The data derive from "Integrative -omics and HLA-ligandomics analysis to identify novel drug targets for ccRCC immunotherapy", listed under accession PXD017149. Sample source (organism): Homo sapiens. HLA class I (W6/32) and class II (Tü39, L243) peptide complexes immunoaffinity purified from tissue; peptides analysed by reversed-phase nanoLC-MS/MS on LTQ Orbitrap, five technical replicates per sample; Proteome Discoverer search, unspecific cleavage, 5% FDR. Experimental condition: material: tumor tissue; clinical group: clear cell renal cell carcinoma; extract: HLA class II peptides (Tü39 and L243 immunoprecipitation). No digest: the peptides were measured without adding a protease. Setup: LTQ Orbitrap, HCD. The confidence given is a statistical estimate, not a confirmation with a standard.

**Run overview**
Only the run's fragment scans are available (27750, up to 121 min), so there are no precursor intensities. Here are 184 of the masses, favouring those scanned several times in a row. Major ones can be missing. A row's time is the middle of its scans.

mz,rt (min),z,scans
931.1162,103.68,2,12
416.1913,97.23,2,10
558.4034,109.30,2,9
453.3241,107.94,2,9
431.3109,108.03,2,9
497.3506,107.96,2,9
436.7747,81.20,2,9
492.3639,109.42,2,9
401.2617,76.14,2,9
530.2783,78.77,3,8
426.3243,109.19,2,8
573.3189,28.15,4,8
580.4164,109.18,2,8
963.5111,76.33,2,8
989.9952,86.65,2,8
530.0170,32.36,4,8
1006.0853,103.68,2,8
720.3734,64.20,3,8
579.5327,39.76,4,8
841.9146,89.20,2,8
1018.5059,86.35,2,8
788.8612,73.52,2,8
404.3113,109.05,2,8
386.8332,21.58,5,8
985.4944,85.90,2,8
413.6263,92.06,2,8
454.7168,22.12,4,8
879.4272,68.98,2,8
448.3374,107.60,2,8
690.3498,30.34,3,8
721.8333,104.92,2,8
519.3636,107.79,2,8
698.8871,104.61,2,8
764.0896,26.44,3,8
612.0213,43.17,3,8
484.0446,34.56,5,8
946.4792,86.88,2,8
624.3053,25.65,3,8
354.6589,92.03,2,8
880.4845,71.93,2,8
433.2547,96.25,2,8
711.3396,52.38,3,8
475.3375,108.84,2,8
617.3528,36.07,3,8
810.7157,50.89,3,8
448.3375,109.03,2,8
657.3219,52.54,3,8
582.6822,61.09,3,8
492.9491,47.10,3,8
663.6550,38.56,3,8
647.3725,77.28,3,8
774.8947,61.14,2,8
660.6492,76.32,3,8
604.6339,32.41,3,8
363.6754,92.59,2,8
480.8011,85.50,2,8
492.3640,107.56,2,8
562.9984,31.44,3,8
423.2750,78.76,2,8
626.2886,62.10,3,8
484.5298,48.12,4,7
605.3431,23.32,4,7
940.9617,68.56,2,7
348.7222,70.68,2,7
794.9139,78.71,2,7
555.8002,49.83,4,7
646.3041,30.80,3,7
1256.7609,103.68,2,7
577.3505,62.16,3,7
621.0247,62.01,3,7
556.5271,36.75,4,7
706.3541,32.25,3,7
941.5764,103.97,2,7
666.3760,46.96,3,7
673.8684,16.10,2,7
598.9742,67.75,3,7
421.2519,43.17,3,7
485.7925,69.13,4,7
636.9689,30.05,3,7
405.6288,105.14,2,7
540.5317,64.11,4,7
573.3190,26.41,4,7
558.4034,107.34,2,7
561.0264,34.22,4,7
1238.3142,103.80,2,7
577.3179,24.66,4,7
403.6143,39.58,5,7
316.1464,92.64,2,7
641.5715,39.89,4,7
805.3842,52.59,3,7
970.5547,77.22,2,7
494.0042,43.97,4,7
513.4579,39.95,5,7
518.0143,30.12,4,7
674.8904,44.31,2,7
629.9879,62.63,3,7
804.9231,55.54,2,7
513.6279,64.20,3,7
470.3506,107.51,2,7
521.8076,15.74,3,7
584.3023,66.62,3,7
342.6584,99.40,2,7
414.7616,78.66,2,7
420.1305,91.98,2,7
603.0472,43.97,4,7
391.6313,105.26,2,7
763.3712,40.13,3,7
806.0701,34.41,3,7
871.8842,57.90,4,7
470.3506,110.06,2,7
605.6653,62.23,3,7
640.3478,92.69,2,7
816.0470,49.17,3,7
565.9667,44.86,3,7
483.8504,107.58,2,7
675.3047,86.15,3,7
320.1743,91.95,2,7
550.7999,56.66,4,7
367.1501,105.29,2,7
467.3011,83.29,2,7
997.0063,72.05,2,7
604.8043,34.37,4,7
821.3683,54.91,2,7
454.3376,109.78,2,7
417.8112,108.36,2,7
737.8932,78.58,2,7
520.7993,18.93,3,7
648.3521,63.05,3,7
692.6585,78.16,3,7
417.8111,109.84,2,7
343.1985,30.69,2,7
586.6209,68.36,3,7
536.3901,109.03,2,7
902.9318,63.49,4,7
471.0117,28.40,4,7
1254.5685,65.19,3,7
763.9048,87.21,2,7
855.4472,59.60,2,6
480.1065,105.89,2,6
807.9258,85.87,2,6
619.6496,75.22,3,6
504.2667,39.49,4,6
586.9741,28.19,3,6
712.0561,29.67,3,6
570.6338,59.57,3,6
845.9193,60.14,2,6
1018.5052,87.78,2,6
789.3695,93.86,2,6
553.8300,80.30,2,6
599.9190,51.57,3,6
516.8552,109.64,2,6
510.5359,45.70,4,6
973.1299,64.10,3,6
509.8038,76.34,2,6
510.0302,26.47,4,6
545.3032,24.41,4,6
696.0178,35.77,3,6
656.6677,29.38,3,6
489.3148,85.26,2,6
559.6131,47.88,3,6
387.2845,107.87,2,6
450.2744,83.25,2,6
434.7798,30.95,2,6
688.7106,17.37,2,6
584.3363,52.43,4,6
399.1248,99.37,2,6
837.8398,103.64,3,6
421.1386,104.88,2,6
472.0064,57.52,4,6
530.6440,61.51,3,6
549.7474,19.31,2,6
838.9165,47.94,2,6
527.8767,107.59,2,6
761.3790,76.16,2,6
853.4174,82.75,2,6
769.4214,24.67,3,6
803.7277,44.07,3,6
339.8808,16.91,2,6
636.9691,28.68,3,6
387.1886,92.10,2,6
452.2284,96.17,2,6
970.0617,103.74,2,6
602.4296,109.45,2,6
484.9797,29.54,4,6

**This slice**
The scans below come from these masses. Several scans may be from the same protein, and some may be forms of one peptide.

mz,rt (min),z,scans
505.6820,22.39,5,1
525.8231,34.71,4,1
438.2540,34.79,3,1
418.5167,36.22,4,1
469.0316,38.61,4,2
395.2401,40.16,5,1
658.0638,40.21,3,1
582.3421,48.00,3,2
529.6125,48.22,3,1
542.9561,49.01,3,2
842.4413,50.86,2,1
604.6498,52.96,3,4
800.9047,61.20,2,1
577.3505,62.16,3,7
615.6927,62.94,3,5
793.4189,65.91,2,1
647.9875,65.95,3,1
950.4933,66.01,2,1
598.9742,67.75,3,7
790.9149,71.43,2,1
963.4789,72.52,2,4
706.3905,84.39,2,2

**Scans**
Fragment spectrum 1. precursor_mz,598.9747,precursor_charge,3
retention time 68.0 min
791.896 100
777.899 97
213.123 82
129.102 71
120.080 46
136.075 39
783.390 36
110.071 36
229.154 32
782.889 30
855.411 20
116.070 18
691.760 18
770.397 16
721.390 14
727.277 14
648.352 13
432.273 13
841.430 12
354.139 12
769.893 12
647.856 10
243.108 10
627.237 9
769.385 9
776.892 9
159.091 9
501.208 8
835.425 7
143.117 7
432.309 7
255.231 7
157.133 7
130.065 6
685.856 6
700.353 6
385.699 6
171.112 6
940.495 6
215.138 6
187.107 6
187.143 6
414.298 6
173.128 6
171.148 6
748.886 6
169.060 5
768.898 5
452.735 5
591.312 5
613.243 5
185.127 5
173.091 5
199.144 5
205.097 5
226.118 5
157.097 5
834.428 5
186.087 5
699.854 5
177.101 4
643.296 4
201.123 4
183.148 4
Fragment ions:
y1	116.070
immonium F	120.080
AV-CO internal	143.117
b2	169.060
AV internal	171.112
GQ internal	186.087
y2	213.123
GGQ internal	243.108
b4	354.139
b7++	385.699
b5	501.208
y11++	591.312
y12++	647.856
b12++	648.352
b13++	699.854
b13++ 13C	700.353
y13++	721.390
b7	770.397
b15-H2O++	782.889
b15-NH3++	783.390
b15++	791.896
b8	841.430
y8	855.411
b9	940.495
Proposed peptide: (pyro)-QGGQFLRAVAQRCPSPP [99%]
Source protein: Palmitoyl-protein thioesterase 1 (PPT1, P50897)

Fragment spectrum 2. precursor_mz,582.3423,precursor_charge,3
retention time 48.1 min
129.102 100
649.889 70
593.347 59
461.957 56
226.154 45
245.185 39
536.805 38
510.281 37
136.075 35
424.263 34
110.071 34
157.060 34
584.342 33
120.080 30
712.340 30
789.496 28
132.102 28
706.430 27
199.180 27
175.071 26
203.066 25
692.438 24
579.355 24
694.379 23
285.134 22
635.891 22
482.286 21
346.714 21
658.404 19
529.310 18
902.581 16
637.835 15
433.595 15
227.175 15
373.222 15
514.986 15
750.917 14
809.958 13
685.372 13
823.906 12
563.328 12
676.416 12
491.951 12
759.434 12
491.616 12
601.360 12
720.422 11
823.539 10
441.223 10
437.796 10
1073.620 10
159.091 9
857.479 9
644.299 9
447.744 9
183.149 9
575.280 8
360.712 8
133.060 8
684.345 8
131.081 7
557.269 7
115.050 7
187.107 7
Fragment ions:
immonium H	110.071
immonium F	120.080
y1	132.102
a2	175.071
b2	203.066
y2-H2O	227.175
y2	245.185
PKF internal	373.222
PKFH internal	510.281
y13+++	514.986
b5-H2O	557.269
PLHSK internal	563.328
b5	575.280
b11++	637.835
PLHSKI internal	676.416
a6	684.345
b12-H2O++	685.372
b12++	694.379
b6	712.340
PKFHPL internal	720.422
b13++	750.917
y7	823.539
Proposed peptide: SDPKFHPLHSKIIII [99%]
Source protein: Insulin-like growth factor-binding protein 3 (IGFBP3, P17936)

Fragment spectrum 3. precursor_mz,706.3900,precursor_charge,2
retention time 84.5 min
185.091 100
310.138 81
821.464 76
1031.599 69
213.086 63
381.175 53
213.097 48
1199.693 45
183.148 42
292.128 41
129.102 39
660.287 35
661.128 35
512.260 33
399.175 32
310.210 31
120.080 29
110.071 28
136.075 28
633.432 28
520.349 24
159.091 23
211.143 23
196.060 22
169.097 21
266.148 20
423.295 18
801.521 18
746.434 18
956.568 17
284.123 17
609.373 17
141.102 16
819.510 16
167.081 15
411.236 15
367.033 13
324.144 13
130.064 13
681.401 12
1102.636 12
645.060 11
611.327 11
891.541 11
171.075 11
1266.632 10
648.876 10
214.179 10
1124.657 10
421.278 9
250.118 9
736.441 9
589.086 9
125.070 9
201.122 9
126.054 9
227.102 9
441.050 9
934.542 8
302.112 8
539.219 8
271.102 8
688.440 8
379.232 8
Fragment ions:
immonium H	110.071
PA-CO internal	141.102
immonium W	159.091
PA internal	169.097
PL-CO internal	183.148
a2	185.091
PL internal	211.143
b2	213.086
y2	213.097
PPA internal	266.148
b3-H2O	292.128
b3	310.138
PLV internal	310.210
WH internal	324.144
PAPL internal	379.232
b4	381.175
y3	399.175
y7++	411.236
PLPL internal	421.278
LPLV internal	423.295
y4	512.260
PLPLV internal	520.349
PLVIW internal	609.373
y5	611.327
PLPLVI internal	633.432
y12++	648.876
PLVIWH internal	746.434
y7	821.464
y8	934.542
y9	1031.599
y10	1102.636
Proposed peptide: DPPAPLPLVIWHG [99%]
Source protein: Palmitoyl-protein thioesterase 1 (PPT1, P50897)

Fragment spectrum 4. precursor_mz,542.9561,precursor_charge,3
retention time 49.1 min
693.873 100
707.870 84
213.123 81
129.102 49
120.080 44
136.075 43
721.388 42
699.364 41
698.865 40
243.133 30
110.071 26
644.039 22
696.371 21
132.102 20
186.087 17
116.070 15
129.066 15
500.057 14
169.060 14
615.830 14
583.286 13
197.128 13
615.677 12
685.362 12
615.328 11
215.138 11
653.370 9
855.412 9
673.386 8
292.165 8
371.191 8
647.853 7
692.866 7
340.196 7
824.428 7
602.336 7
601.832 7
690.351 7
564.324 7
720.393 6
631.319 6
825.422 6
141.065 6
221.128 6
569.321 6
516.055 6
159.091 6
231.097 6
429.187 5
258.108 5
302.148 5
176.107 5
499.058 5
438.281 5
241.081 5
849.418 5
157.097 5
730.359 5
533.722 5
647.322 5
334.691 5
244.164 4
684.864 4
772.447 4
Compared with scan 1, the neutral mass is about 168.06 Da lighter. Shared peaks include that scan's y1, y2, y8, y12++ and y13++. Shifted by that mass, divided by the ion's charge: scan 1's b4 to 186.087 (b2 here), b7 to 602.336 (b5 here), b9 to 772.447 (b7 here), b12++ to 564.324 (b10++ here), b13++ to 615.830 (b11++ here).
Fragment ions:
y1	116.070
immonium F	120.080
b2-NH3	169.060
b2	186.087
y2	213.123
b10++	564.324
b5	602.336
b11++	615.830
y12++	647.853
b13-H2O++	698.865
b13-H2O++ 13C	699.364
b13++	707.870
y13++	721.388
b7	772.447
y8	855.412
Proposed peptide: GQFLRAVAQRCPSPP [99%]
Source protein: Palmitoyl-protein thioesterase 1 (PPT1, P50897)

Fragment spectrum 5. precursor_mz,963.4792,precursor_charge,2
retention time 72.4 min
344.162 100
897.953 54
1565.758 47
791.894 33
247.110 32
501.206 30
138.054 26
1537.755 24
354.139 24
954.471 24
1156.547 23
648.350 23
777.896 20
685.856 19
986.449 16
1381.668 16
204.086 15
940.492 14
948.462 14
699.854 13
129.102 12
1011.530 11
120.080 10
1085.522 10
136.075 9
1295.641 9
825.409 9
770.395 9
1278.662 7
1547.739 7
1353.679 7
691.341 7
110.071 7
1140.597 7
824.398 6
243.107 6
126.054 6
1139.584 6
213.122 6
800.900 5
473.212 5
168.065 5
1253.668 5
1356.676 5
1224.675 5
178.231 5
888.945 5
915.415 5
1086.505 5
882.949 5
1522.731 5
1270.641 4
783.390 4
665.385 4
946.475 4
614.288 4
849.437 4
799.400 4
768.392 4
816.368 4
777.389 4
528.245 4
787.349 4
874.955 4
Compared with scan 1, this peptide measures about 131.04 Da heavier. Recurring here: scan 1's b4, b5, b7, b9, b12++, b13++ and b15++. Moved by the same mass: scan 1's y1 to 247.110 (y2 here), y2 to 344.162 (y3 here), y8 to 986.449 (y9 here).
Fragment ions:
immonium F	120.080
GGQ internal	243.107
y2	247.110
y3	344.162
b4	354.139
a5	473.212
b5	501.206
y5	528.245
b6	614.288
b12++	648.350
b13-NH3++	691.341
b13++	699.854
b7	770.395
y14-H2O++	777.896
y7	787.349
b15++	791.894
b8-NH3	824.398
b17++	888.945
y8	915.415
b9	940.492
precursor-H2O++	954.471
y9	986.449
b10	1011.530
y10	1085.522
b11	1139.584
b11 13C	1140.597
y11	1156.547
b12-NH3	1278.662
b13-NH3	1381.668
b15-NH3	1565.758
Proposed peptide: (pyro)-QGGQFLRAVAQRCPSPPM [99%]
Source protein: Palmitoyl-protein thioesterase 1 (PPT1, P50897)

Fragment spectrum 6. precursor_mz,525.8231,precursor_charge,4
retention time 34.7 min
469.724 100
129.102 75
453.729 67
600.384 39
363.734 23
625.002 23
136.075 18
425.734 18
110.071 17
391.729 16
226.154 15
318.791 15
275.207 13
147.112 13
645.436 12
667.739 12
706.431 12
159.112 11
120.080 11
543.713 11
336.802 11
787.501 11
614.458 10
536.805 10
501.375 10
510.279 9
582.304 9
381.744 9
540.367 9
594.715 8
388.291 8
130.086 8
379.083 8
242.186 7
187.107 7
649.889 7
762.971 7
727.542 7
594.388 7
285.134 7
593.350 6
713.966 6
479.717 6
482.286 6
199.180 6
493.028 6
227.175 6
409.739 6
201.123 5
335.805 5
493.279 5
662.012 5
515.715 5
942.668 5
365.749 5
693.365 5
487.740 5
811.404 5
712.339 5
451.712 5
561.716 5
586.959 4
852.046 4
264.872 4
Fragment ions:
immonium H	110.071
immonium F	120.080
y1-H2O	129.102
y1-NH3	130.086
y1	147.112
a2	159.112
b2	187.107
y2	275.207
y3	388.291
y4	501.375
PKFH internal	510.279
y9++	540.367
y15+++	600.384
y5	614.458
y11++	645.436
y17+++	667.739
y12++	713.966
y6	727.542
y13++	787.501
b7	811.404
y8	942.668
Proposed peptide: VSDPKFHPLHSKIIIIKK [99%]
Source protein: Insulin-like growth factor-binding protein 3 (IGFBP3, P17936)

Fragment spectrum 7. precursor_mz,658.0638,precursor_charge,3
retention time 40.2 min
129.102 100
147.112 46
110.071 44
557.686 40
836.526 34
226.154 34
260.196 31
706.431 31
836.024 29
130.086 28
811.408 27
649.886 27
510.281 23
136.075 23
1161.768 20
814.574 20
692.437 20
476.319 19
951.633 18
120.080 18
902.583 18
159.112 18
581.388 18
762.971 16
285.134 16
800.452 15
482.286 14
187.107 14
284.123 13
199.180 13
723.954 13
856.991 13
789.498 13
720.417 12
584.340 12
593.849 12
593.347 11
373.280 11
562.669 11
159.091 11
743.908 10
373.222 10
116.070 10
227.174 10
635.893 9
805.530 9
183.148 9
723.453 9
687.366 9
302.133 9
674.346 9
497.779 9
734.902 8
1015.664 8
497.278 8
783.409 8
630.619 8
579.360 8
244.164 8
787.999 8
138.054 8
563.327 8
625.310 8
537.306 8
Compared with scan 6, this peptide measures about 128.09 Da lighter. Shared peaks include that scan's b2, b7 and y1. Shifted by that mass, divided by the ion's charge: that scan's y3 to 260.196 (y2 here), y4 to 373.280 (y3 here), y8 to 814.574 (y7 here), y9++ to 476.319 (y8++ here), y11++ to 581.388 (y10++ here).
Fragment ions:
immonium H	110.071
immonium F	120.080
y1-H2O	129.102
y1-NH3	130.086
y1	147.112
a2	159.112
b2	187.107
II-CO internal	199.180
PK internal	226.154
II internal	227.174
y2	260.196
b3-H2O	284.123
FH internal	285.134
b3	302.133
PKF internal	373.222
y3	373.280
y8++	476.319
PKFH internal	510.281
y14+++	557.686
PLHSK internal	563.327
y10++	581.388
b6	674.346
b12++	687.366
PKFHPL internal	720.417
y12++	723.453
y12++ 13C	723.954
b13-H2O++	734.902
b13++	743.908
a7	783.409
b14++	800.452
b7	811.408
y7	814.574
y14++	836.024
y14++ 13C	836.526
b15++	856.991
y8	951.633
y10	1161.768
Proposed peptide: VSDPKFHPLHSKIIIIK [99%]
Source protein: Insulin-like growth factor-binding protein 3 (IGFBP3, P17936)

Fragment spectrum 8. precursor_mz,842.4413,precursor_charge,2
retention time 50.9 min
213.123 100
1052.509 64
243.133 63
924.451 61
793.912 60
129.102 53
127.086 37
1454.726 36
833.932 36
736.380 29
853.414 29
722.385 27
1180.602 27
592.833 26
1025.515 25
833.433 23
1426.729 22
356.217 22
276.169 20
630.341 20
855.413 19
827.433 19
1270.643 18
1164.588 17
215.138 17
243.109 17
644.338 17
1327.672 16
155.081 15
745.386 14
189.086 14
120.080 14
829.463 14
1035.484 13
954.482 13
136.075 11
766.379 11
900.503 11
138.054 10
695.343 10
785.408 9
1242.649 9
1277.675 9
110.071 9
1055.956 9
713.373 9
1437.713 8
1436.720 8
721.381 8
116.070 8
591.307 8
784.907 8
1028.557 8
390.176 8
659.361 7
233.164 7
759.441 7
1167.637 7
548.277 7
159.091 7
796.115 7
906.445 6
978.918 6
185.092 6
Against scan 4, the neutral mass is about 57.02 Da heavier. Recurring here: that scan's y1, y2, y8 and y13++. Shifted by that mass, divided by the ion's charge: that scan's b2 to 243.109 (b3 here), b5 to 659.361 (b6 here), b7 to 829.463 (b8 here), b10++ to 592.833 (b11++ here), b11++ to 644.338 (b12++ here).
Fragment ions:
y1	116.070
immonium F	120.080
PS internal	185.092
y2	213.123
b3	243.109
b4	390.176
y11++	591.307
b11++	592.833
b12++	644.338
b6	659.361
b7-NH3	713.373
y13++	721.381
b14++	736.380
b15++	784.907
b15++ 13C	785.408
b8	829.463
precursor-H2O++	833.433
precursor-NH3++	833.932
y8	855.413
b9	900.503
y9	954.482
y10	1025.515
b10	1028.557
y11-NH3	1164.588
b11-NH3	1167.637
b12-NH3	1270.643
y12-NH3	1277.675
b14-NH3	1454.726
Proposed peptide: GGQFLRAVAQRCPSPP [99%]
Source protein: Palmitoyl-protein thioesterase 1 (PPT1, P50897)
Looks chimeric with: LEIFKQASAFSRASQ, charge 2, m/z 841.95; its peaks: b2 243.133, b3 356.217, y5 548.277, y6 695.343, b6 759.441, y7 766.379, y8 853.414, y9 924.451, y10 1052.509, y11 1180.602, y12 1327.672

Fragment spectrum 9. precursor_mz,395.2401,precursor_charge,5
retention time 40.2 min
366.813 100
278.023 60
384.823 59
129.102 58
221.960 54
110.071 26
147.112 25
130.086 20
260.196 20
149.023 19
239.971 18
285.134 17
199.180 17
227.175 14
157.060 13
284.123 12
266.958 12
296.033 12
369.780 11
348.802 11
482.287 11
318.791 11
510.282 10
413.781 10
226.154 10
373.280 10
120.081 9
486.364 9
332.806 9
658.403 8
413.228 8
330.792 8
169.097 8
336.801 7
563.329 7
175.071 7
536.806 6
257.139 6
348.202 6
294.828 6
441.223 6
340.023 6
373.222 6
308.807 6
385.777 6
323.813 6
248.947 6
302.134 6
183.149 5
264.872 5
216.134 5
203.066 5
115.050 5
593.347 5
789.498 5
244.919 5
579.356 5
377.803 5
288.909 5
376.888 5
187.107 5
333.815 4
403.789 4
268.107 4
Same neutral mass as scan 7, at another charge and at about the same time. Shared peaks include scan 7's b2, b3, y1, y2 and y3.
Fragment ions:
immonium H	110.071
immonium F	120.081
y1-H2O	129.102
y1-NH3	130.086
y1	147.112
b2-H2O	169.097
b2	187.107
y2	260.196
b3-H2O	284.123
b3	302.134
y3	373.280
y4	486.364
Proposed peptide: VSDPKFHPLHSKIIIIK [90%]
Source protein: Insulin-like growth factor-binding protein 3 (IGFBP3, P17936)

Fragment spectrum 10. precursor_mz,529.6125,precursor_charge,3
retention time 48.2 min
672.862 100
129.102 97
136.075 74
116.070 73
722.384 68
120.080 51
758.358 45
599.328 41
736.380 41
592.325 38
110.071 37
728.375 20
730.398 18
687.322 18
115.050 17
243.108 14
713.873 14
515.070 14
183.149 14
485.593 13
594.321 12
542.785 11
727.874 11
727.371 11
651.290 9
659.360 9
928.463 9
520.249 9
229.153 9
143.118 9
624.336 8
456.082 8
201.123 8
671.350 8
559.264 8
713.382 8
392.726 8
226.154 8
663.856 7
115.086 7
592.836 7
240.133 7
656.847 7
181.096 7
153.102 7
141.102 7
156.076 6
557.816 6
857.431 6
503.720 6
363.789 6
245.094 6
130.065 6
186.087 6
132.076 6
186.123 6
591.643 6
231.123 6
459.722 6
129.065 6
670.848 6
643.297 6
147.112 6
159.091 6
Against scan 8, the neutral mass is about 97.05 Da lighter. Shared peaks include scan 8's b3, b6, b11++, b14++ and y1. Moved by the same mass, divided by the ion's charge: scan 8's y8 to 758.358 (y7 here), y9 to 857.431 (y8 here), y10 to 928.463 (y9 here), y11++ to 542.785 (y10++ here), y13++ to 672.862 (y12++ here).
Fragment ions:
b2	115.050
y1	116.070
immonium F	120.080
GQ internal	186.087
b3	243.108
y10++	542.785
y5	559.264
b11++	592.836
y11++	599.328
b6	659.360
y12-H2O++	663.856
y12++	672.862
y6	687.322
b14-H2O++	727.371
b14-NH3++	727.874
y13-NH3++	728.375
b7	730.398
b14++	736.380
y7	758.358
y8	857.431
y9	928.463
Proposed peptide: GGQFLRAVAQRCPSP [99%]
Source protein: Palmitoyl-protein thioesterase 1 (PPT1, P50897)

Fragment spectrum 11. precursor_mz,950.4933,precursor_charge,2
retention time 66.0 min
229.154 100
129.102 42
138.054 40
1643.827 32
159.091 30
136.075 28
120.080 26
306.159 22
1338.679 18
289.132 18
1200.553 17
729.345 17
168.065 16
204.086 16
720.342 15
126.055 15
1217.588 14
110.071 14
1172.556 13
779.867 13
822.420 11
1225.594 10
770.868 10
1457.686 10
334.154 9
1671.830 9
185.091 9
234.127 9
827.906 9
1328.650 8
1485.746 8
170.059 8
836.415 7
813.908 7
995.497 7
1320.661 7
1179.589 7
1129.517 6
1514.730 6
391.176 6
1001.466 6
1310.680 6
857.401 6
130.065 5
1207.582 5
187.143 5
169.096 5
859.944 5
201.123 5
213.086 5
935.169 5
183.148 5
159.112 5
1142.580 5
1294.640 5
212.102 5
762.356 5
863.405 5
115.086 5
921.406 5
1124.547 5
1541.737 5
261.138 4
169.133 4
Fragment ions:
immonium F	120.080
immonium Y	136.075
immonium W	159.091
y2	229.154
a2	306.159
b2	334.154
b3	391.176
b12-H2O++	720.342
b12++	729.345
b13-H2O++	770.868
b13++	779.867
b14-NH3++	827.906
b14++	836.415
b6	857.401
b8	1001.466
b9	1129.517
a10	1172.556
b10	1200.553
b11	1328.650
b12	1457.686
a14	1643.827
b14	1671.830
Proposed peptide: WFGFYRSGQAKETIPL [99%]
Source protein: Palmitoyl-protein thioesterase 1 (PPT1, P50897)

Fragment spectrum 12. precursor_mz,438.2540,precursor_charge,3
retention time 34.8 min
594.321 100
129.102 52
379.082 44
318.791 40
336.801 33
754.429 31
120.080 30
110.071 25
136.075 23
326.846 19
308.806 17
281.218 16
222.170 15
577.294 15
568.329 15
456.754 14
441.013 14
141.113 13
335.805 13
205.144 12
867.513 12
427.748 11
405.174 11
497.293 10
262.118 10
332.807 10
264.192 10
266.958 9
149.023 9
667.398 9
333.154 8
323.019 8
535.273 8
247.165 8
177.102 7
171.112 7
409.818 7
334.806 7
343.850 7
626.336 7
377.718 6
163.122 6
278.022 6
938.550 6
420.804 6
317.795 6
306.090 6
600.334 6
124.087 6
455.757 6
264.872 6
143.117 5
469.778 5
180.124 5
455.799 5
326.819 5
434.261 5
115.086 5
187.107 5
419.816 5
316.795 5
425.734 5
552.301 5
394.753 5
Fragment ions:
immonium H	110.071
immonium F	120.080
y1-H2O	129.102
a2	143.117
b2	171.112
GGF internal	262.118
GGFA internal	333.154
y7++	377.718
y8++	434.261
y9++	469.778
y4	497.293
y5	568.329
y12++	600.334
y6	667.398
y7	754.429
y8	867.513
y9	938.550
Proposed peptide: LGGFALSVAHGRK [99%]
Source protein: Tyrosine-protein kinase SYK (SYK, P43405)

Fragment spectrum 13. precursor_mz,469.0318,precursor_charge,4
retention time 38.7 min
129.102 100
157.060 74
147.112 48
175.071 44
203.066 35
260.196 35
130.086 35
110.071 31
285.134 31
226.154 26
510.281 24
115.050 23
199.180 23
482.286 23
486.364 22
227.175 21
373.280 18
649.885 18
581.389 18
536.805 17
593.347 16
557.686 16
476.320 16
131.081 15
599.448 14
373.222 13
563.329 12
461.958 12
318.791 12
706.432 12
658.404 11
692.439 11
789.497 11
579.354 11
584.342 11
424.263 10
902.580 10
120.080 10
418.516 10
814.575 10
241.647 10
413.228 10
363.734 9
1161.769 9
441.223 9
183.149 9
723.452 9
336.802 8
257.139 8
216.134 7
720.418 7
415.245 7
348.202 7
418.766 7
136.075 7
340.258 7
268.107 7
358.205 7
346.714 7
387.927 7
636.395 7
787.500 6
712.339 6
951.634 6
Relative to scan 9, the neutral mass is about 99.07 Da lighter. Shared peaks include scan 9's y1, y2, y3 and y4. Moved by the same mass: that scan's b3 to 203.066 (b2 here).
Fragment ions:
immonium H	110.071
immonium F	120.080
y1-H2O	129.102
y1-NH3	130.086
y1	147.112
a2	175.071
b2	203.066
y2	260.196
III internal	340.258
HPL internal	348.202
PKF internal	373.222
y3	373.280
y10+++	387.927
KFH internal	413.228
y14++++	418.516
y14++++ 13C	418.766
y8++	476.320
y4	486.364
PKFH internal	510.281
y14+++	557.686
PLHSK internal	563.329
y10++	581.389
y5	599.448
b6	712.339
PKFHPL internal	720.418
y12++	723.452
y13++	787.500
y7	814.575
y8	951.634
y10	1161.769
Proposed peptide: SDPKFHPLHSKIIIIK [99%]
Source protein: Insulin-like growth factor-binding protein 3 (IGFBP3, P17936)

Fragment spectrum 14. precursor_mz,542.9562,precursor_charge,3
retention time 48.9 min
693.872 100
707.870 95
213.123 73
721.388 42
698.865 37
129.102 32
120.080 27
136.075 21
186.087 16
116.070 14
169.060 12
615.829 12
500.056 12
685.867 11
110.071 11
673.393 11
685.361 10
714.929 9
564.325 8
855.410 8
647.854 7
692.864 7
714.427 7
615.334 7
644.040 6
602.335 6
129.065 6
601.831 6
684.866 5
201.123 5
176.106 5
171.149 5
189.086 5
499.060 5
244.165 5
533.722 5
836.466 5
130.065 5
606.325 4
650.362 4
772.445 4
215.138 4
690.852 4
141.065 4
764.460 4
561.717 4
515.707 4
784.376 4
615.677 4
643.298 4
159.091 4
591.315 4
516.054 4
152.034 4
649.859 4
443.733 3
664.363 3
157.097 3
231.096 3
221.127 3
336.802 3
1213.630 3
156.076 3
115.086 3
The same precursor as scan 4 and at about the same time. The peaks in common include scan 4's b10++, b11++, b13++, y1, y2, y8, y12++ and y13++.
Fragment ions:
y1	116.070
immonium F	120.080
b2-NH3	169.060
b2	186.087
y2	213.123
b10++	564.325
y11++	591.315
b5	602.335
b11++	615.829
y12++	647.854
b13-H2O++	698.865
b13++	707.870
y13++	721.388
b7	772.445
y7	784.376
y8	855.410
b11-NH3	1213.630
Proposed peptide: GQFLRAVAQRCPSPP [99%]
Source protein: Palmitoyl-protein thioesterase 1 (PPT1, P50897)

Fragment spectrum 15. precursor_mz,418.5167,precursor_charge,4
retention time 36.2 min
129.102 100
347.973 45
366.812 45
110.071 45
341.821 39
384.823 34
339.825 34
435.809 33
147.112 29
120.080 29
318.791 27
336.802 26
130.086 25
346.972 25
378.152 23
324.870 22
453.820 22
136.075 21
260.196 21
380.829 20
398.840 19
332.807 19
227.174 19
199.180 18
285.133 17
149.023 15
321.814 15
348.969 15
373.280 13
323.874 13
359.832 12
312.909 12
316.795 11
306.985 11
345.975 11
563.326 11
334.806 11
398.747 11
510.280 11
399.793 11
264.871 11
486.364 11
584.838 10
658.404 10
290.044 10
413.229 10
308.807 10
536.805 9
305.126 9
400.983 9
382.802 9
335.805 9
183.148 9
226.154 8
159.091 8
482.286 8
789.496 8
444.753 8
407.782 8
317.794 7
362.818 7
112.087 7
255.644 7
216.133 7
Against scan 13, this peptide measures about 202.06 Da lighter. Shared peaks include that scan's y1, y2, y3 and y4. Moved by the same mass: scan 13's b6 to 510.280 (b4 here).
Fragment ions:
immonium H	110.071
immonium F	120.080
y1-H2O	129.102
y1-NH3	130.086
y1	147.112
b2	226.154
b4++	255.644
y2	260.196
y3	373.280
a4	482.286
y4	486.364
b4	510.280
b9++	536.805
b10-NH3++	584.838
Proposed peptide: PKFHPLHSKIIIIK [99%]
Source protein: Insulin-like growth factor-binding protein 3 (IGFBP3, P17936)

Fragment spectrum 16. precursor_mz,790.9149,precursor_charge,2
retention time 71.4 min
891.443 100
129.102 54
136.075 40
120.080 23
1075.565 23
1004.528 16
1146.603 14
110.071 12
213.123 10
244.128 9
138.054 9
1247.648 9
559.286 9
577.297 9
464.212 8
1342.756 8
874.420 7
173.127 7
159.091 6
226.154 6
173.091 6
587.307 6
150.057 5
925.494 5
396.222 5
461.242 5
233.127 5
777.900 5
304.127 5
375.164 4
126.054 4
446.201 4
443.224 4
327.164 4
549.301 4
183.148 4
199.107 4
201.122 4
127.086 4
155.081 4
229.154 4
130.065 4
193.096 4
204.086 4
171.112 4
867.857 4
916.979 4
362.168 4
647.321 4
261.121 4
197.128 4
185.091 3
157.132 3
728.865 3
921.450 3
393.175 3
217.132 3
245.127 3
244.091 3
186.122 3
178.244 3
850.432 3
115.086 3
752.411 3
Fragment ions:
immonium F	120.080
immonium Y	136.075
immonium W	159.091
b2	171.112
y2-H2O	173.091
PF-CO internal	217.132
TAA internal	244.128
PF internal	245.127
GYTA internal	393.175
y4	461.242
a6	549.301
b6-H2O	559.286
b6	577.297
PFWR internal	587.307
y5	647.321
y7-NH3	874.420
y7	891.443
y8	1004.528
y9	1075.565
y10	1146.603
y11	1247.648
Proposed peptide: LGYTAAIPFWRNTA [99%]
Source protein: Protein tweety homolog 3 (TTYH3, Q9C0H2)

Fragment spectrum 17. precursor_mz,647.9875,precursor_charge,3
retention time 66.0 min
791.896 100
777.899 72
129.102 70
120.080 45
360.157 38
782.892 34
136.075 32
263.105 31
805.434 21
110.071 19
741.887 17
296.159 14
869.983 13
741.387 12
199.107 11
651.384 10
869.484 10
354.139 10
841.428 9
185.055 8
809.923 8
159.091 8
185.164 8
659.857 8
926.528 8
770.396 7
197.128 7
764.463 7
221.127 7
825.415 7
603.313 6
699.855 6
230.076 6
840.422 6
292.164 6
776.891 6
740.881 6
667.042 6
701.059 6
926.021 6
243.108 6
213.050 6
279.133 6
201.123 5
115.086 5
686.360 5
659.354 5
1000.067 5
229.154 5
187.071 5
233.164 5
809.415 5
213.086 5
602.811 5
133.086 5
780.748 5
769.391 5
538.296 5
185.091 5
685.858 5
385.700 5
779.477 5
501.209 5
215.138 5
Against scan 5, this peptide measures about 16.00 Da heavier. Recurring here: that scan's b4, b5, b7, b13++ and b15++. Moved by the same mass: scan 5's y2 to 263.105, y3 to 360.157.
Fragment ions:
immonium F	120.080
y2-CH4SO	199.107
GGQ internal	243.108
y2	263.105
y3-CH4SO	296.159
b4	354.139
y3	360.157
b7++	385.700
b5	501.209
b13++	699.855
b7	770.396
b15-H2O++	782.892
b15++	791.896
b16++	840.422
b8	841.428
Proposed peptide: (pyro)-QGGQFLRAVAQRCPSPPM(ox) [90%]
Source protein: Palmitoyl-protein thioesterase 1 (PPT1, P50897)

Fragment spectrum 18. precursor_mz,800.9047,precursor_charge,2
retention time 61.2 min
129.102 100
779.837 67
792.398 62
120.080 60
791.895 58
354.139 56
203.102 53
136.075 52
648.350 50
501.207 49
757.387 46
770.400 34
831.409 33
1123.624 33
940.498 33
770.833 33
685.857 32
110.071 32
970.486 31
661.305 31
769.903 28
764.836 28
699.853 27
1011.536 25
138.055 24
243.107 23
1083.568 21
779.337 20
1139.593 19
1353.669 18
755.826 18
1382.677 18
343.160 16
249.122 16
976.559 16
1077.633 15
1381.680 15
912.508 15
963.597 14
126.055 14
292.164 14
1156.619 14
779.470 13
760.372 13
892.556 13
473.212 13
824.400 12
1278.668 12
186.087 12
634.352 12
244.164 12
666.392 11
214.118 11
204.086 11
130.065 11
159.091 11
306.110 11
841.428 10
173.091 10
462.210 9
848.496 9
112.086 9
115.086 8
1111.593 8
Compared with scan 1, the neutral mass is about 194.11 Da lighter. Shared peaks include that scan's b4, b5, b8, b9, b12++ and b13++. Moved by the same mass: scan 1's y8 to 661.305 (y6 here).
Fragment ions:
immonium R-NH3	112.086
immonium F	120.080
GQ internal	186.087
y2	203.102
GGQ internal	243.107
y3	306.110
b4	354.139
y4	462.210
a5	473.212
b5	501.207
b12++	648.350
y6	661.305
b13++	699.853
y7	760.372
precursor-H2O++	791.895
precursor-H2O++ 13C	792.398
b8-NH3	824.400
y8	831.409
b8	841.428
b9	940.498
y9-NH3	970.486
b10	1011.536
y10-NH3	1083.568
a11	1111.593
b11	1139.593
b12-NH3	1278.668
b13-NH3	1381.680
b13-NH3 13C	1382.677
Proposed peptide: (pyro)-QGGQFLRAVAQRCPS [99%]
Source protein: Palmitoyl-protein thioesterase 1 (PPT1, P50897)

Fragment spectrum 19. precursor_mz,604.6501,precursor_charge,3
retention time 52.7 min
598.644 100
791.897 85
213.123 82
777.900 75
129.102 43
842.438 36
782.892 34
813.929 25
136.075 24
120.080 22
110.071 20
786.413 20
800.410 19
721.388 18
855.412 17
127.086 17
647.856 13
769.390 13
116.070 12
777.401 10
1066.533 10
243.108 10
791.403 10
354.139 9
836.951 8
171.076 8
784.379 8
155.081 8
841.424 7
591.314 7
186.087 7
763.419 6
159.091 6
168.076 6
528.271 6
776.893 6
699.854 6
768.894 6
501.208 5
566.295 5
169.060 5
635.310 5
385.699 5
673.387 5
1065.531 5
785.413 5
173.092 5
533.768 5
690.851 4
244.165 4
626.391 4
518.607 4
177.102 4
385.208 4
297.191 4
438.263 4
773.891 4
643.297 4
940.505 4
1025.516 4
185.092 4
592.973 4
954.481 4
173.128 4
Relative to scan 1, this peptide measures about 17.03 Da heavier. Recurring here: scan 1's y1, y2, y8, y11++, y12++ and y13++. Moved by the same mass, divided by the ion's charge: scan 1's b2 to 186.087, b15++ to 800.410.
Fragment ions:
y1	116.070
immonium F	120.080
b2-H2O	168.076
b2-NH3	169.060
PS internal	185.092
b2	186.087
y2	213.123
b3	243.108
b4-NH3	354.139
b7-H2O++	385.208
b7-NH3++	385.699
b5-NH3	501.208
y11++	591.314
precursor-H2O+++	598.644
y12++	647.856
b13-NH3++	699.854
y13++	721.388
y7	784.379
y14++	785.413
b15-H2O++	791.403
b15-NH3++	791.897
b15++	800.410
y15++	813.929
b8-NH3	841.424
y16++	842.438
y8	855.412
b9-NH3	940.505
y9	954.481
y10	1025.516
Proposed peptide: QGGQFLRAVAQRCPSPP [99%]
Source protein: Palmitoyl-protein thioesterase 1 (PPT1, P50897)

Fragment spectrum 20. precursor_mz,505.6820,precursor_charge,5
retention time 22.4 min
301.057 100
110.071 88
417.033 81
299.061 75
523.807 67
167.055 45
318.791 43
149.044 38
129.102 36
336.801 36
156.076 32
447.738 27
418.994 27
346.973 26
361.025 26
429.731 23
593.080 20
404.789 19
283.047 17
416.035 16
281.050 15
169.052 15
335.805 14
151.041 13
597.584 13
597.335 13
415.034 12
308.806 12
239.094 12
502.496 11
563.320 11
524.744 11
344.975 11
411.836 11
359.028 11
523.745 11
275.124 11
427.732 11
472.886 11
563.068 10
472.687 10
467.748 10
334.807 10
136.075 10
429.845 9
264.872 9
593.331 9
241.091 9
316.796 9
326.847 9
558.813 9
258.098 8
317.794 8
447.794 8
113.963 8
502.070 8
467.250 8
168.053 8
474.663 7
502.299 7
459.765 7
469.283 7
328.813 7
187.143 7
Fragment ions: -
Proposed peptide: no peptide assigned

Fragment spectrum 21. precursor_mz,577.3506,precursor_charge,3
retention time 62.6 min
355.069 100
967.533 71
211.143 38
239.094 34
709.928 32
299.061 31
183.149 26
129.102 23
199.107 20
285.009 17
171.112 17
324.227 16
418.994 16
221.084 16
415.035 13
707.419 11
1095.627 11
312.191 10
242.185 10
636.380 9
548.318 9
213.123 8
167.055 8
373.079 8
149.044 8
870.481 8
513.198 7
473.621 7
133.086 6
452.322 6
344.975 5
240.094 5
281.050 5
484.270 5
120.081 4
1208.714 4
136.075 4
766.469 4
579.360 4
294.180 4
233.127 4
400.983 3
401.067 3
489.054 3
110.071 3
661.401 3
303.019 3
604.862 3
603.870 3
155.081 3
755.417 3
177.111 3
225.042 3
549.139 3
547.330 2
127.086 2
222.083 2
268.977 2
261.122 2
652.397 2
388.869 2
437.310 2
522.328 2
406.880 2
Fragment ions:
immonium Y	136.075
a2	171.112
b2	199.107
y2	213.123
b3-H2O	294.180
b3	312.191
LPL internal	324.227
LPLI internal	437.310
PLIK internal	452.322
y13+++	473.621
y9++	484.270
b5	522.328
y10++	548.318
y5	579.360
y11++	604.862
y6	636.380
y12++	661.401
y7	707.419
y13++	709.928
y14++	766.469
y8	870.481
y9	967.533
y10	1095.627
y11	1208.714
Proposed peptide: TPLPLIKPYAGPRLPP [99%]
Source protein: Transcription initiation factor TFIID subunit 9B (TAF9B, Q9HBM6)

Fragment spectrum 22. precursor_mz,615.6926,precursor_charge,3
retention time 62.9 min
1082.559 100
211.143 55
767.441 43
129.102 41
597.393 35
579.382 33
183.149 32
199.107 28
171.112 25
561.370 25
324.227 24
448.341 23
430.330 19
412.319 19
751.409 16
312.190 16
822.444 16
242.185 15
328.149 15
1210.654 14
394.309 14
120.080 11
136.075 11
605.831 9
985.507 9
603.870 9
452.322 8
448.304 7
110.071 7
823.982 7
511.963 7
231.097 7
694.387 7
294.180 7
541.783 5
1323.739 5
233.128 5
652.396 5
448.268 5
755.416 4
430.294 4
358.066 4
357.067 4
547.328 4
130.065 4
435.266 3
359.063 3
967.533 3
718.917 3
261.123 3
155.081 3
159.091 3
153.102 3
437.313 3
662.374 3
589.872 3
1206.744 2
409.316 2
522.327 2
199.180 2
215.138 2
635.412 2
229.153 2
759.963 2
Against scan 21, this peptide measures about 115.03 Da heavier. Recurring here: that scan's b2, b3 and b5. Shifted by that mass: that scan's y2 to 328.149 (y3 here), y5 to 694.387 (y6 here), y6 to 751.409 (y7 here), y7 to 822.444 (y8 here), y8 to 985.507 (y9 here).
Fragment ions:
immonium Y	136.075
GP internal	155.081
a2	171.112
PL-CO internal	183.149
b2	199.107
PL internal	211.143
y2	231.097
PY-CO internal	233.128
IK internal	242.185
PY internal	261.123
b3-H2O	294.180
b3	312.190
LPL internal	324.227
y3	328.149
LPLI internal	437.313
PLIK internal	452.322
y14+++	511.963
b5	522.327
y10++	541.783
y11++	605.831
b6	635.412
y12++	662.374
y6	694.387
y13++	718.917
y7	751.409
y14++	767.441
y8	822.444
y15++	823.982
y9	985.507
y10	1082.559
y11	1210.654
y12	1323.739
Proposed peptide: TPLPLIKPYAGPRLPPD [99%]
Source protein: Transcription initiation factor TFIID subunit 9B (TAF9B, Q9HBM6)

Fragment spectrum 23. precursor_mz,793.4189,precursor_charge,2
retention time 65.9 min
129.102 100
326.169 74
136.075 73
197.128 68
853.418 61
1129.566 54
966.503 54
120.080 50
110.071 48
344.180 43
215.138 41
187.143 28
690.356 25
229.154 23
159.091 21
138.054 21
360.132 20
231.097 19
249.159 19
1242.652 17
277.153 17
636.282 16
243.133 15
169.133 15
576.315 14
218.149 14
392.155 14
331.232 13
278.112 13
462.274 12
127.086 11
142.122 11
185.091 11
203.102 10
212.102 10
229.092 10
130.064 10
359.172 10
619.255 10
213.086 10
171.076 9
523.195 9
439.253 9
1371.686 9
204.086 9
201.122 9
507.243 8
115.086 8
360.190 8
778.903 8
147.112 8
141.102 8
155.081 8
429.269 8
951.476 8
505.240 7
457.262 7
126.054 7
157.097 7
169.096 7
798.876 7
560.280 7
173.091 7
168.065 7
Fragment ions:
y1-H2O	129.102
immonium Y	136.075
y1	147.112
a2	187.143
b2-H2O	197.128
y2-NH3	201.122
TE-CO internal	203.102
TE-H2O internal	213.086
b2	215.138
y2	218.149
NN internal	229.092
TE internal	231.097
EL internal	243.133
LY-CO internal	249.159
LY internal	277.153
YN internal	278.112
b3-H2O	326.169
y3	331.232
b3	344.180
NMI internal	359.172
NNM internal	360.132
YNN internal	392.155
a4	429.269
b4-H2O	439.253
b4	457.262
y4	462.274
LYNN internal	505.240
TELY internal	507.243
YNNM internal	523.195
y5	576.315
y6	690.356
y7	853.418
y8	966.503
y9	1129.566
y10	1242.652
y11	1371.686
Proposed peptide: LTELYLYNNMIAK [99%]
Source protein: Toll-like receptor 7 (TLR7, Q9NYK1)

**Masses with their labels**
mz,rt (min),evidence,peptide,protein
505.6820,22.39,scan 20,not assigned,-
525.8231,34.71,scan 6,VSDPKFHPLHSKIIIIKK,IGFBP3
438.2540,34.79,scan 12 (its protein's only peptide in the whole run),LGGFALSVAHGRK,SYK (rests on one peptide)
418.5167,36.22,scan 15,PKFHPLHSKIIIIK,IGFBP3
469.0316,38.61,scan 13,SDPKFHPLHSKIIIIK,IGFBP3
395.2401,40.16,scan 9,VSDPKFHPLHSKIIIIK,IGFBP3
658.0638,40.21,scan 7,VSDPKFHPLHSKIIIIK,IGFBP3
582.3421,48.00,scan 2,SDPKFHPLHSKIIII,IGFBP3
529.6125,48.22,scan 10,GGQFLRAVAQRCPSP,PPT1
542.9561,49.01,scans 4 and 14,GQFLRAVAQRCPSPP,PPT1
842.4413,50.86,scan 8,GGQFLRAVAQRCPSPP,PPT1
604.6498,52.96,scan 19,QGGQFLRAVAQRCPSPP,PPT1
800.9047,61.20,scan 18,(pyro)-QGGQFLRAVAQRCPS,PPT1
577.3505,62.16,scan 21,TPLPLIKPYAGPRLPP,TAF9B
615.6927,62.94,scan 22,TPLPLIKPYAGPRLPPD,TAF9B
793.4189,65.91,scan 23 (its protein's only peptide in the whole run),LTELYLYNNMIAK,TLR7 (rests on one peptide)
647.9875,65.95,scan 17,(pyro)-QGGQFLRAVAQRCPSPPM(ox),PPT1
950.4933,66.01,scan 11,WFGFYRSGQAKETIPL,PPT1
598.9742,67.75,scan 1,(pyro)-QGGQFLRAVAQRCPSPP,PPT1
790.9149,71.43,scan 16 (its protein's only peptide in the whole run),LGYTAAIPFWRNTA,TTYH3 (rests on one peptide)
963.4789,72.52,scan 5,(pyro)-QGGQFLRAVAQRCPSPPM,PPT1
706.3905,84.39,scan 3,DPPAPLPLVIWHG,PPT1

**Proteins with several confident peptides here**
- Scans 1, 3, 4, 5, 8, 10, 11, 14, 17, 18 and 19: 8 peptides of Palmitoyl-protein thioesterase 1 (PPT1, P50897). These scans cover residues 28-40, 116-133 and 243-258 of its 306 residues.
- Scans 2, 6, 7, 9, 13 and 15: 5 peptides of Insulin-like growth factor-binding protein 3 (IGFBP3, P17936). These scans cover residues 160-177 of its 291 residues.
- Scans 21 and 22: 2 peptides of Transcription initiation factor TFIID subunit 9B (TAF9B, Q9HBM6). These scans cover residues 102-118 of its 251 residues.